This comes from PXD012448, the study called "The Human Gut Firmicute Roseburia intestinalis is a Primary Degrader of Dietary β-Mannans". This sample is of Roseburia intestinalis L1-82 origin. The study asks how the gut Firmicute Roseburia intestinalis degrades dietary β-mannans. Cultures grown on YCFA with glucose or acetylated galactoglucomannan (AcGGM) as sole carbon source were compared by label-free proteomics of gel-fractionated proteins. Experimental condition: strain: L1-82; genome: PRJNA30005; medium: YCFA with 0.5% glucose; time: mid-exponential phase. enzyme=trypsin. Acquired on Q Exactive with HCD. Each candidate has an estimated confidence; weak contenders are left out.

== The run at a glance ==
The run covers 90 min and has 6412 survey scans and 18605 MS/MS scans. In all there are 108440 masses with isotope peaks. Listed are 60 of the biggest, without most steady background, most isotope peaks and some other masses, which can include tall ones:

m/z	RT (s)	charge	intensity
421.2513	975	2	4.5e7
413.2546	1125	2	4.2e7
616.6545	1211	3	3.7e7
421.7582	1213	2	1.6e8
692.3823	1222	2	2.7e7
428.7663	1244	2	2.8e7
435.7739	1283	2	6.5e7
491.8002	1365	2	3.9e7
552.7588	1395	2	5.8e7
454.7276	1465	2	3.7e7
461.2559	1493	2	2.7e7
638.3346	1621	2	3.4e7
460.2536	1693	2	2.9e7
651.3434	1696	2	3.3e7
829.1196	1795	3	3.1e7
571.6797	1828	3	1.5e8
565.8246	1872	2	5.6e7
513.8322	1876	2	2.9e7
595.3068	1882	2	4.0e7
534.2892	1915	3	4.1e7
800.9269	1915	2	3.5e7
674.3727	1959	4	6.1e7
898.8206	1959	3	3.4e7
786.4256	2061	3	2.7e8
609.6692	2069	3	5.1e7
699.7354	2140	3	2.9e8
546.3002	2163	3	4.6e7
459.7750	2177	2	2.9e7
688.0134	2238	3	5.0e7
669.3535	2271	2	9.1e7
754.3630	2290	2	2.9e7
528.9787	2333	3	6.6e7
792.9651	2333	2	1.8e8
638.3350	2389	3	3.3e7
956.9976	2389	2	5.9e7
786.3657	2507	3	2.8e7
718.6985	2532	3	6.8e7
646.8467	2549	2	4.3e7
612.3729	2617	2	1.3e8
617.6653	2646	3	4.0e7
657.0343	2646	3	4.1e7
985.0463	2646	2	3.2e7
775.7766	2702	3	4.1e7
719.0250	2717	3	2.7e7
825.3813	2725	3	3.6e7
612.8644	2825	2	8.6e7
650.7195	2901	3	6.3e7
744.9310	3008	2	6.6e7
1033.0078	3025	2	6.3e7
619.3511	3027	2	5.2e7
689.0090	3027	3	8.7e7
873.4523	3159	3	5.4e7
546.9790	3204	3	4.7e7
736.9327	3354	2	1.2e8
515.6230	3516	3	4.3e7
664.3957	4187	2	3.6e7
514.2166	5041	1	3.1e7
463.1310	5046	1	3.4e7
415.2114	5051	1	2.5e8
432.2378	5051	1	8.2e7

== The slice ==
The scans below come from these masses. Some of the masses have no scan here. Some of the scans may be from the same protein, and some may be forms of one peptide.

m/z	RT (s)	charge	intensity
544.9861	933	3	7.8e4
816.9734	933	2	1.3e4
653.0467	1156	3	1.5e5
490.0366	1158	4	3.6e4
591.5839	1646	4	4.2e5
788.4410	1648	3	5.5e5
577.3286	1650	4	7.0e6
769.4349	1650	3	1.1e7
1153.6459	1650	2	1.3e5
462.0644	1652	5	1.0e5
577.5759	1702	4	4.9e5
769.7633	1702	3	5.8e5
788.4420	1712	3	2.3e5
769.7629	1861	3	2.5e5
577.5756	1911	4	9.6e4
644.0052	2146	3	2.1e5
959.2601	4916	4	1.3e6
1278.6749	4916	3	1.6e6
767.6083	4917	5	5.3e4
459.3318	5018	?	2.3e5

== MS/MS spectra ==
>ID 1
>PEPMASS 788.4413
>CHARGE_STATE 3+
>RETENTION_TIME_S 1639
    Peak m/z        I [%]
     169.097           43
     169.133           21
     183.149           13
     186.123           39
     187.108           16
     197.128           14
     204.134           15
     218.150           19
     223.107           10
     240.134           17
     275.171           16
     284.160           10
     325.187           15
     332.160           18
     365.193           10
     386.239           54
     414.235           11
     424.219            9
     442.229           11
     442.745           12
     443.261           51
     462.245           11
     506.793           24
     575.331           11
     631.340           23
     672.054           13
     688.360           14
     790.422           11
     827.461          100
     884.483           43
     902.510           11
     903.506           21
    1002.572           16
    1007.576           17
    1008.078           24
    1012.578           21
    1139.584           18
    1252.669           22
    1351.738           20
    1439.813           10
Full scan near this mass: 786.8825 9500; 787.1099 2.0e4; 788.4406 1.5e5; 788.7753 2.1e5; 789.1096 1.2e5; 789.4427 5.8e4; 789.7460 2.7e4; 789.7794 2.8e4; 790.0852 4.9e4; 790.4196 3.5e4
Assignment: VSYPINHITNIVKPVSSAPAAK[+57.0215] (confidence 70%)
From: Phosphoenolpyruvate carboxykinase (ATP) (pckA, C7GDF5), if the peptide is right
Annotation: b2-H2O 169.097 | PV-CO internal 169.133 | y1-H2O 186.123 | b2 187.108 | PV internal 197.128 | y1 204.134 | APA internal 240.134 | y2 275.171 | PVS internal 284.160 | PIN internal 325.187 | b3-H2O 332.160 | INH internal 365.193 | PVSSA internal 442.229 | y9 2+ 442.745 | y4 443.261 | PINH internal 462.245 | y10 2+ 506.793 | PINHI internal 575.331 | y19 3+ 672.054 | y7 688.360 | y9 884.483 | y17 2+ 902.510 | y19 2+ 1007.576 | y19 2+ 13C 1008.078 | y10 1012.578 | b10 1139.584 | b11 1252.669 | b12 1351.738 | y14 1439.813

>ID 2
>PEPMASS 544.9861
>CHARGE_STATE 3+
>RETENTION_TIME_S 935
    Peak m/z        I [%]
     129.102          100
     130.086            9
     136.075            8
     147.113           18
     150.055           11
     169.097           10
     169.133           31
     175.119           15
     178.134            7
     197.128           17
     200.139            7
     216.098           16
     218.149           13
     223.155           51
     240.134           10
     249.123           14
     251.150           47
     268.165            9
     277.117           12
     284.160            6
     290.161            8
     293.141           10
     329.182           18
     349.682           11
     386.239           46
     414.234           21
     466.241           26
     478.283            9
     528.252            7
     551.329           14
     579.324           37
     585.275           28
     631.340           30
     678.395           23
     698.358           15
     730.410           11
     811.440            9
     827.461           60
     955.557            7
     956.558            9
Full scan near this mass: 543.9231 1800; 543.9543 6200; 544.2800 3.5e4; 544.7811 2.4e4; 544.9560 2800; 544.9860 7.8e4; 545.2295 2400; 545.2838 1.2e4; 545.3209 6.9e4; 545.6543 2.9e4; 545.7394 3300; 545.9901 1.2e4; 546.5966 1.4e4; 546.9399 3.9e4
Assignment: HITNIVKPVSSAPAAK (confidence 99%)
From: Phosphoenolpyruvate carboxykinase (ATP) (pckA, C7GDF5)
Annotation: y1-H2O 129.102 | y1-NH3 130.086 | y1 147.113 | AP internal 169.097 | PV-CO internal 169.133 | PV internal 197.128 | y2-H2O 200.139 | TN internal 216.098 | y2 218.149 | a2 223.155 | APA internal 240.134 | b2 251.150 | PVS internal 284.160 | ITN internal 329.182 | y4 386.239 | y9 2+ 414.234 | b4 466.241 | y10 2+ 478.283 | a5 551.329 | b5 579.324 | y7 631.340 | b6 678.395 | y8 730.410 | y9 827.461 | y10 955.557

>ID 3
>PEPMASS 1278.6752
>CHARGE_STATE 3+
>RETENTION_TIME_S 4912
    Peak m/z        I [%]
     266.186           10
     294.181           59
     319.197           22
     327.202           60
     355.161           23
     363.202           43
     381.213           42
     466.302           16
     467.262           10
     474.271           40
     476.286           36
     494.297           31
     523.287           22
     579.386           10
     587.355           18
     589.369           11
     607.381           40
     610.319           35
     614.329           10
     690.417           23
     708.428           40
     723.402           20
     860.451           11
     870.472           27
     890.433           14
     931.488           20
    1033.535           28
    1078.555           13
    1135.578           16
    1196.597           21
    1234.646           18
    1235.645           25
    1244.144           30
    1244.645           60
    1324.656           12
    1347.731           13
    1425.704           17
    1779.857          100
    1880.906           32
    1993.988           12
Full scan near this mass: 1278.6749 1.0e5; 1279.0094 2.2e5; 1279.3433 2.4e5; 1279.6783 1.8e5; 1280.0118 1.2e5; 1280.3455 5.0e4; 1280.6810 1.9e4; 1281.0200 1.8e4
Assignment: NVIFLSADAFGVLPPVSILTPEQTQYYFLSGFTAK (confidence 99%)
From: Phosphoenolpyruvate carboxykinase (ATP) (pckA, C7GDF5)
Annotation: PPV internal 294.181 | y3 319.197 | b3 327.202 | PEQ internal 355.161 | PPVS internal 381.213 | b4 474.271 | PPVSI internal 494.297 | y5 523.287 | b5 587.355 | PPVSIL internal 607.381 | y6 610.319 | y7 723.402 | b8 860.451 | y8 870.472 | y15 2+ 890.433 | b9 931.488 | y9 1033.535 | b10 1078.555 | b11 1135.578 | y10 1196.597 | b12 1234.646 | b12 13C 1235.645 | y22 2+ 1244.144 | y22 2+ 13C 1244.645 | y11 1324.656 | b13 1347.731 | y12 1425.704 | y15 1779.857 | y16 1880.906 | y17 1993.988

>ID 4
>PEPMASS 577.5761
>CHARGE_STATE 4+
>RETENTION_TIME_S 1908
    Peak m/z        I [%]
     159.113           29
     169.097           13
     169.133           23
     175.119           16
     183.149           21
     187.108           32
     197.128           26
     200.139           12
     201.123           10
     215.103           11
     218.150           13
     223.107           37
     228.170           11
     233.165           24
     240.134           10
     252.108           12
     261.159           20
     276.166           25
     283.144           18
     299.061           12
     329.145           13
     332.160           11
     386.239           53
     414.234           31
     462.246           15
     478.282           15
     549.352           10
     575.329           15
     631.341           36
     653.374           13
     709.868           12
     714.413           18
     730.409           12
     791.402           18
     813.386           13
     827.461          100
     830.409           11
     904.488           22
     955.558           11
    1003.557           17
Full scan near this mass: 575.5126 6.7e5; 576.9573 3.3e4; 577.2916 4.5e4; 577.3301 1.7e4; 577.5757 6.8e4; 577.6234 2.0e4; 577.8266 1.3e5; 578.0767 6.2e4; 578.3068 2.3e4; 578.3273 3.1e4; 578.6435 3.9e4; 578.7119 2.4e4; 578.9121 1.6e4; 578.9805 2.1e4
Assignment: VSYPINHITN[+0.9840]IVKPVSSAPAAK (confidence 30%); VSYPIN[+0.9840]HITNIVKPVSSAPAAK (confidence 30%); VSYPINHITNIVKPVSSAPAAK isolated at M+1 (confidence 20%)
From: Phosphoenolpyruvate carboxykinase (ATP) (pckA, C7GDF5)
Annotation for the first candidate: a2 159.113 | b2-H2O 169.097 | PV-CO internal 169.133 | b2 187.108 | PV internal 197.128 | y2-H2O 200.139 | y2-NH3 201.123 | y2 218.150 | VK internal 228.170 | APA internal 240.134 | NH internal 252.108 | b3-H2O 332.160 | y4 386.239 | y9 2+ 414.234 | PINH internal 462.246 | y10 2+ 478.282 | PINHI internal 575.329 | y7 631.341 | y19 3+ 653.374 | y8 730.409 | y9 827.461 | y10 955.558

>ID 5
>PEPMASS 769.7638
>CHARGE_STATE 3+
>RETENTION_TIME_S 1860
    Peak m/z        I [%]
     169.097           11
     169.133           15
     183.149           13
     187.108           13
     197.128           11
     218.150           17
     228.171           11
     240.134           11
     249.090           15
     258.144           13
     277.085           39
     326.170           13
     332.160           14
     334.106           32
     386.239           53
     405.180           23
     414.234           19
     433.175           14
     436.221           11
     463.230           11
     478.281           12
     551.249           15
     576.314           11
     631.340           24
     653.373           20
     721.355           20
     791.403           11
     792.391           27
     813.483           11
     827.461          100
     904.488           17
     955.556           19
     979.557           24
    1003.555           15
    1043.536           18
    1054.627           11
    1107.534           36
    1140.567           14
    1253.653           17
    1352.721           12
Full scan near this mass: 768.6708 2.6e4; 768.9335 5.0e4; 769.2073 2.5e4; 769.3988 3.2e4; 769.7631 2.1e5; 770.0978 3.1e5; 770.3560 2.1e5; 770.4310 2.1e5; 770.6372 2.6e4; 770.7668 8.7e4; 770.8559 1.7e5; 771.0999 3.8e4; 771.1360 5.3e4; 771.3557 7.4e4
Assignment: VSYPIN[+0.9840]HITNIVKPVSSAPAAK (confidence 45%); VSYPINHITN[+0.9840]IVKPVSSAPAAK (confidence 40%)
The doubt is over which residue is modified.
From: Phosphoenolpyruvate carboxykinase (ATP) (pckA, C7GDF5)
Annotation for the first candidate: b2-H2O 169.097 | PV-CO internal 169.133 | b2 187.108 | PV internal 197.128 | y2 218.150 | VK internal 228.171 | APA internal 240.134 | PIN[+0.9840] internal 326.170 | b3-H2O 332.160 | y4 386.239 | y9 2+ 414.234 | PIN[+0.9840]H internal 463.230 | y10 2+ 478.281 | PIN[+0.9840]HI internal 576.314 | y7 631.340 | y19 3+ 653.373 | y9 827.461 | y10 955.556 | y19 2+ 979.557 | y11 1054.627 | b10 1140.567 | b11 1253.653 | b12 1352.721

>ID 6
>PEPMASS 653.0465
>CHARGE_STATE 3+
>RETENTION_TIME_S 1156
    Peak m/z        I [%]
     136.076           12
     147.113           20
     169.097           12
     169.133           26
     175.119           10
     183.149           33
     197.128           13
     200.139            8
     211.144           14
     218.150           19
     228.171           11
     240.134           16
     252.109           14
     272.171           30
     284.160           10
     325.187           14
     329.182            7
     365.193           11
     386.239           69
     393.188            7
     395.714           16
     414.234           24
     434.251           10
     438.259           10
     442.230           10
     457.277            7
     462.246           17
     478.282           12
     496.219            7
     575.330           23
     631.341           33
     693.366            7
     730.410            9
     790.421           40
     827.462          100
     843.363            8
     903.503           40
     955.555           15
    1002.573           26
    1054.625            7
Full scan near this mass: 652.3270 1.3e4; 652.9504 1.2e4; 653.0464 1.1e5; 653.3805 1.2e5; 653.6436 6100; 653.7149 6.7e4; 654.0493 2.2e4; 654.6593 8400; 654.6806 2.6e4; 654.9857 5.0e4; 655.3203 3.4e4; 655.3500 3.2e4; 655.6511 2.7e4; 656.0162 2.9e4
Relative to scan 2, the neutral mass is about 324.18 Da heavier. Shared peaks include scan 2's y2, y4, y7, y8, y9, y9 2+, y10 and y10 2+. Moved by the same mass: scan 2's b2 to 575.330 (b5 here), b4 to 790.421 (b7 here), b5 to 903.503 (b8 here), b6 to 1002.573 (b9 here).
Assignment: PINHITNIVKPVSSAPAAK (confidence 99%)
From: Phosphoenolpyruvate carboxykinase (ATP) (pckA, C7GDF5)
Annotation: y1 147.113 | AP internal 169.097 | PV-CO internal 169.133 | a2 183.149 | PV internal 197.128 | y2-H2O 200.139 | b2 211.144 | y2 218.150 | VK internal 228.171 | APA internal 240.134 | NH internal 252.109 | PVS internal 284.160 | b3 325.187 | ITN internal 329.182 | INH internal 365.193 | y4 386.239 | b7 2+ 395.714 | y9 2+ 414.234 | a4 434.251 | PVSSA internal 442.230 | y5 457.277 | b4 462.246 | y10 2+ 478.282 | b5 575.330 | y7 631.341 | y8 730.410 | b7 790.421 | y9 827.462 | b8 903.503 | y10 955.555 | b9 1002.573 | y11 1054.625

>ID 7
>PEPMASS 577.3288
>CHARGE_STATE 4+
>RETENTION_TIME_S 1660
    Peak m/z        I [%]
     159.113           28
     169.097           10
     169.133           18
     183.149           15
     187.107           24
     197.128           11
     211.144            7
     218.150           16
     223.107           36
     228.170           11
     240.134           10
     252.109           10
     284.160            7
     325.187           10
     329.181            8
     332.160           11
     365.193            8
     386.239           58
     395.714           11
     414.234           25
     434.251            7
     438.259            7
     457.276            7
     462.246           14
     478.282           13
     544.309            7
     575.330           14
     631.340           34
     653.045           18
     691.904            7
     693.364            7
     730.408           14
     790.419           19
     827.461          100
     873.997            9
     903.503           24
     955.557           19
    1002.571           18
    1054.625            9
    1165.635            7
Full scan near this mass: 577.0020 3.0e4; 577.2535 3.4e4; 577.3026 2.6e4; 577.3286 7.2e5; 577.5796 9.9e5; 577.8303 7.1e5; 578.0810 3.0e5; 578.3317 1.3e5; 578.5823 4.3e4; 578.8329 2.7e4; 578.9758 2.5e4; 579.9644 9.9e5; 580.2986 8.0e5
Relative to scan 6, this peptide measures about 349.17 Da heavier. Shared peaks include scan 6's y5, y7, y8, y9, y9 2+, y10, y10 2+ and y11.
Assignment: VSYPINHITNIVKPVSSAPAAK (confidence 99%)
From: Phosphoenolpyruvate carboxykinase (ATP) (pckA, C7GDF5)
Annotation: a2 159.113 | b2-H2O 169.097 | PV-CO internal 169.133 | PI-CO internal 183.149 | b2 187.107 | PV internal 197.128 | PI internal 211.144 | y2 218.150 | VK internal 228.170 | APA internal 240.134 | NH internal 252.109 | PVS internal 284.160 | PIN internal 325.187 | ITN internal 329.181 | b3-H2O 332.160 | INH internal 365.193 | y4 386.239 | y9 2+ 414.234 | y5 457.276 | PINH internal 462.246 | y10 2+ 478.282 | y6 544.309 | PINHI internal 575.330 | y7 631.340 | y19 3+ 653.045 | y14 2+ 691.904 | y8 730.408 | y9 827.461 | y17 2+ 873.997 | y10 955.557 | y11 1054.625

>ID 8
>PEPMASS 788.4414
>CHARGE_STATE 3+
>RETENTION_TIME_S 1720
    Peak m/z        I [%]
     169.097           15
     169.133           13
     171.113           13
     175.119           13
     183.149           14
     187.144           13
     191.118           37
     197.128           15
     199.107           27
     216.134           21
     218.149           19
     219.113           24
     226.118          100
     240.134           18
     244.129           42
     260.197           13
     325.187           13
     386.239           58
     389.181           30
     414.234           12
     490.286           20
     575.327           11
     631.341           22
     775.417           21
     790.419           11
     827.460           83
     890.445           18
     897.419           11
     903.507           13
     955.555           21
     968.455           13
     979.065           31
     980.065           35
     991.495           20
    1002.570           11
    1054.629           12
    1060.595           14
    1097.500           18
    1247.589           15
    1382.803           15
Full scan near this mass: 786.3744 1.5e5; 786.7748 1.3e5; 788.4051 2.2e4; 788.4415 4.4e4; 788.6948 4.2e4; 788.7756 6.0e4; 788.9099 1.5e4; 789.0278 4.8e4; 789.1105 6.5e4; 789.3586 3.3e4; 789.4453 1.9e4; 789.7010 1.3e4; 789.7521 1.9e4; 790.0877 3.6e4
Assignment: [+57.0215]-VSYPINHITNIVKPVSSAPAAK (confidence 35%)
From: Phosphoenolpyruvate carboxykinase (ATP) (pckA, C7GDF5), if the peptide is right
Annotation: AP internal 169.097 | PV-CO internal 169.133 | PV internal 197.128 | a2 216.134 | y2 218.149 | b2-H2O 226.118 | APA internal 240.134 | b2 244.129 | PIN internal 325.187 | y4 386.239 | b3-H2O 389.181 | y9 2+ 414.234 | PINHI internal 575.327 | y7 631.341 | y9 827.460 | y10 955.555 | y19 2+ 979.065 | y11 1054.629 | y20 2+ 1060.595 | y14 1382.803

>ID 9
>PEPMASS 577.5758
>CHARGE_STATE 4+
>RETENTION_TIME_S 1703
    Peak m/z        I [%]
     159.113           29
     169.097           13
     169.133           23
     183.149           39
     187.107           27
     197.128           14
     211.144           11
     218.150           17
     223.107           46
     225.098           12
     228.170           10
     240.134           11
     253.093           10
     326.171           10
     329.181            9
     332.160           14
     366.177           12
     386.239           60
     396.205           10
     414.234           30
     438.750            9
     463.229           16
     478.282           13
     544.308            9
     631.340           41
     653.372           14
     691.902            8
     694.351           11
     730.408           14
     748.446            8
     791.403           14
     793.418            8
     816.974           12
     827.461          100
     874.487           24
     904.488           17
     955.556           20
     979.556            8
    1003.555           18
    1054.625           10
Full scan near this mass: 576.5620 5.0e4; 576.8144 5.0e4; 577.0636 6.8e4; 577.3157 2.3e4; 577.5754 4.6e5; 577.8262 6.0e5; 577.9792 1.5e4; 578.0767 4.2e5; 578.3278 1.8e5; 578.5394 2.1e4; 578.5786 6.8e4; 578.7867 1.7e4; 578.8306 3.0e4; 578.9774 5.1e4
Relative to scan 7, this peptide measures about 0.99 Da heavier. The peaks in common include that scan's y7, y8, y9, y9 2+, y10, y10 2+, y11 and y14 2+. Moved by the same mass, divided by the ion's charge: that scan's y17 2+ to 874.487, y19 3+ to 653.372.
Assignment: VSYPIN[+0.9840]HITNIVKPVSSAPAAK (confidence 95%)
From: Phosphoenolpyruvate carboxykinase (ATP) (pckA, C7GDF5)
Annotation: a2 159.113 | b2-H2O 169.097 | PV-CO internal 169.133 | PI-CO internal 183.149 | b2 187.107 | PV internal 197.128 | PI internal 211.144 | y2 218.150 | N[+0.9840]H-CO internal 225.098 | VK internal 228.170 | APA internal 240.134 | N[+0.9840]H internal 253.093 | PIN[+0.9840] internal 326.171 | ITN internal 329.181 | b3-H2O 332.160 | IN[+0.9840]H internal 366.177 | y4 386.239 | y9 2+ 414.234 | PIN[+0.9840]H internal 463.229 | y10 2+ 478.282 | y6 544.308 | y7 631.340 | y19 3+ 653.372 | y14 2+ 691.902 | y8 730.408 | y15 2+ 748.446 | y16 2+ 816.974 | y9 827.461 | y17 2+ 874.487 | y10 955.556 | y19 2+ 979.556 | y11 1054.625

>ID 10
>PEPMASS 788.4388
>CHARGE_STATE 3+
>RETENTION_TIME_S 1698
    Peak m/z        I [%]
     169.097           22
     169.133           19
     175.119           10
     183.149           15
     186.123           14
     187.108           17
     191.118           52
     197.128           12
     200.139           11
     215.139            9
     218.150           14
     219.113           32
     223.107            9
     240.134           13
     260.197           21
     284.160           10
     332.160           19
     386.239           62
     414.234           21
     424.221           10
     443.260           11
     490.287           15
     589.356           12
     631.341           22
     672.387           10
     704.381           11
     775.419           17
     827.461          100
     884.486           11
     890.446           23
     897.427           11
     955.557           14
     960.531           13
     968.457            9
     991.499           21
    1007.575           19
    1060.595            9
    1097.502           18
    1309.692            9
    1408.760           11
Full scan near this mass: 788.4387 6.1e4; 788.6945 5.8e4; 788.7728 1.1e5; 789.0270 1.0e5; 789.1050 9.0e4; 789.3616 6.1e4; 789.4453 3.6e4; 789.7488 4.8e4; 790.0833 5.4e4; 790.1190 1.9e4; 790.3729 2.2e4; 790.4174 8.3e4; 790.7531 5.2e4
Assignment: VSYPINH[+57.0215]ITNIVKPVSSAPAAK (confidence 35%)
From: Phosphoenolpyruvate carboxykinase (ATP) (pckA, C7GDF5), if the peptide is right
Annotation: b2-H2O 169.097 | PV-CO internal 169.133 | b2 187.108 | PV internal 197.128 | y2-H2O 200.139 | IT internal 215.139 | y2 218.150 | APA internal 240.134 | PVS internal 284.160 | b3-H2O 332.160 | y4 386.239 | y9 2+ 414.234 | y7 631.341 | y9 827.461 | y10 955.557 | y19 2+ 1007.575 | b11 1309.692 | b12 1408.760

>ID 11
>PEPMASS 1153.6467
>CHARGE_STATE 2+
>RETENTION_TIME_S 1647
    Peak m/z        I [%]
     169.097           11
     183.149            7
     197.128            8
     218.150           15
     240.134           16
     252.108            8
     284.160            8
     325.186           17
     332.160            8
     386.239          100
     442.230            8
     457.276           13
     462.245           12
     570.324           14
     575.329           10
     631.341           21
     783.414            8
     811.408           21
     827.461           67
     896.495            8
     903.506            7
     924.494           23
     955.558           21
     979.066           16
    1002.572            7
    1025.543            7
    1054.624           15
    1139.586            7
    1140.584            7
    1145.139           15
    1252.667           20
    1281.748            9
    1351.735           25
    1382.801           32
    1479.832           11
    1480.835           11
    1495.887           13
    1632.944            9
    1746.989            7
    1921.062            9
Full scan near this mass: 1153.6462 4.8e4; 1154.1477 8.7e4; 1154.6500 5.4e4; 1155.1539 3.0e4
Same neutral mass as scan 7, at another charge and at about the same time. The peaks in common include scan 7's y2, y4, y5, y7, y9, y10 and y11.
Assignment: VSYPINHITNIVKPVSSAPAAK (confidence 99%)
From: Phosphoenolpyruvate carboxykinase (ATP) (pckA, C7GDF5)
Annotation: b2-H2O 169.097 | PV internal 197.128 | y2 218.150 | APA internal 240.134 | NH internal 252.108 | PVS internal 284.160 | PIN internal 325.186 | b3-H2O 332.160 | y4 386.239 | PVSSA internal 442.230 | y5 457.276 | PINH internal 462.245 | PINHI internal 575.329 | y7 631.341 | a7 783.414 | b7 811.408 | y9 827.461 | a8 896.495 | b8 924.494 | y10 955.558 | y19 2+ 979.066 | b9 1025.543 | y11 1054.624 | b10 1139.586 | b10 13C 1140.584 | p-NH3 2+ 1145.139 | b11 1252.667 | y13 1281.748 | b12 1351.735 | y14 1382.801 | b13 1479.832 | b13 13C 1480.835 | y15 1495.887 | y16 1632.944 | y17 1746.989 | b18 1921.062

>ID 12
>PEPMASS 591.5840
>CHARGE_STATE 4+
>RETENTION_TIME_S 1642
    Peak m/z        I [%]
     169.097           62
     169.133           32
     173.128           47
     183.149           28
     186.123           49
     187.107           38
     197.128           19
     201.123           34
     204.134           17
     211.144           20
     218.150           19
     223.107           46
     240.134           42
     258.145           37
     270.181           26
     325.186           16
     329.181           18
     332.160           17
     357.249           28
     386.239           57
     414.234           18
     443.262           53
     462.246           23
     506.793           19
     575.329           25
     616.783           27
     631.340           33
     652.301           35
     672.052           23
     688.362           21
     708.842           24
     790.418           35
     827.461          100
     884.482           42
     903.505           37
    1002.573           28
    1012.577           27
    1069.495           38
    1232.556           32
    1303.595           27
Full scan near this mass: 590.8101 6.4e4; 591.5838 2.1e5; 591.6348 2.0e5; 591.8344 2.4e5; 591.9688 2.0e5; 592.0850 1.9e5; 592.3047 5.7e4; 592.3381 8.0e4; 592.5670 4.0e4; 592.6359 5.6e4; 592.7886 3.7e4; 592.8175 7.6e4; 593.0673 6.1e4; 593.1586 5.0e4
Assignment: VSYPINHITNIVK[+57.0215]PVSSAPAAK (confidence 40%)
From: Phosphoenolpyruvate carboxykinase (ATP) (pckA, C7GDF5), if the peptide is right
Annotation: b2-H2O 169.097 | b2 187.107 | y2-NH3 201.123 | y2 218.150 | APA internal 240.134 | PIN internal 325.186 | ITN internal 329.181 | b3-H2O 332.160 | y4 386.239 | y9 2+ 414.234 | PINH internal 462.246 | y10 2+ 506.793 | PINHI internal 575.329 | y7 631.340 | y19 3+ 672.052 | y9 827.461 | y10 1012.577

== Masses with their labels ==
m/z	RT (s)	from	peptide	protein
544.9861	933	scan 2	HITNIVKPVSSAPAAK	pckA
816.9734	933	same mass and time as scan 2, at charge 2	HITNIVKPVSSAPAAK	pckA
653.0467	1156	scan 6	PINHITNIVKPVSSAPAAK	pckA
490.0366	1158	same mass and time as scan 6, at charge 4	PINHITNIVKPVSSAPAAK	pckA
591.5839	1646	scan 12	VSYPINHITNIVK[+57.0215]PVSSAPAAK (only a guess)	pckA, if the peptide is right
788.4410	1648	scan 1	VSYPINHITNIVKPVSSAPAAK[+57.0215] (uncertain)	pckA, if the peptide is right
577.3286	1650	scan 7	VSYPINHITNIVKPVSSAPAAK	pckA
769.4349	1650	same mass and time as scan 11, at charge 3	VSYPINHITNIVKPVSSAPAAK	pckA
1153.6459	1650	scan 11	VSYPINHITNIVKPVSSAPAAK	pckA
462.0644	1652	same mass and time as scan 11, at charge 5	VSYPINHITNIVKPVSSAPAAK	pckA
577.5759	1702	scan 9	VSYPIN[+0.9840]HITNIVKPVSSAPAAK	pckA
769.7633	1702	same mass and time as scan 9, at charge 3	VSYPIN[+0.9840]HITNIVKPVSSAPAAK	pckA
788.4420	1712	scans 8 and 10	[+57.0215]-VSYPINHITNIVKPVSSAPAAK (only a guess)	pckA, if the peptide is right
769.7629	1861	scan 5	VSYPIN[+0.9840]HITNIVKPVSSAPAAK (site uncertain)	pckA
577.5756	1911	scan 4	VSYPINHITN[+0.9840]IVKPVSSAPAAK (modification uncertain)	pckA
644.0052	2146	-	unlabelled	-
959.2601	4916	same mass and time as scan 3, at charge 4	NVIFLSADAFGVLPPVSILTPEQTQYYFLSGFTAK	pckA
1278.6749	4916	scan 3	NVIFLSADAFGVLPPVSILTPEQTQYYFLSGFTAK	pckA
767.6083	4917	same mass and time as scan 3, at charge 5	NVIFLSADAFGVLPPVSILTPEQTQYYFLSGFTAK	pckA
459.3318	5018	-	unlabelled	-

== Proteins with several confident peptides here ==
- Scans 2, 3, 4, 5, 6, 7, 9 and 11: 4 peptides of Phosphoenolpyruvate carboxykinase (ATP) (pckA, C7GDF5). These scans cover residues 328-384 of its 534 residues. Scans 1, 8, 10 and 12 may belong here too.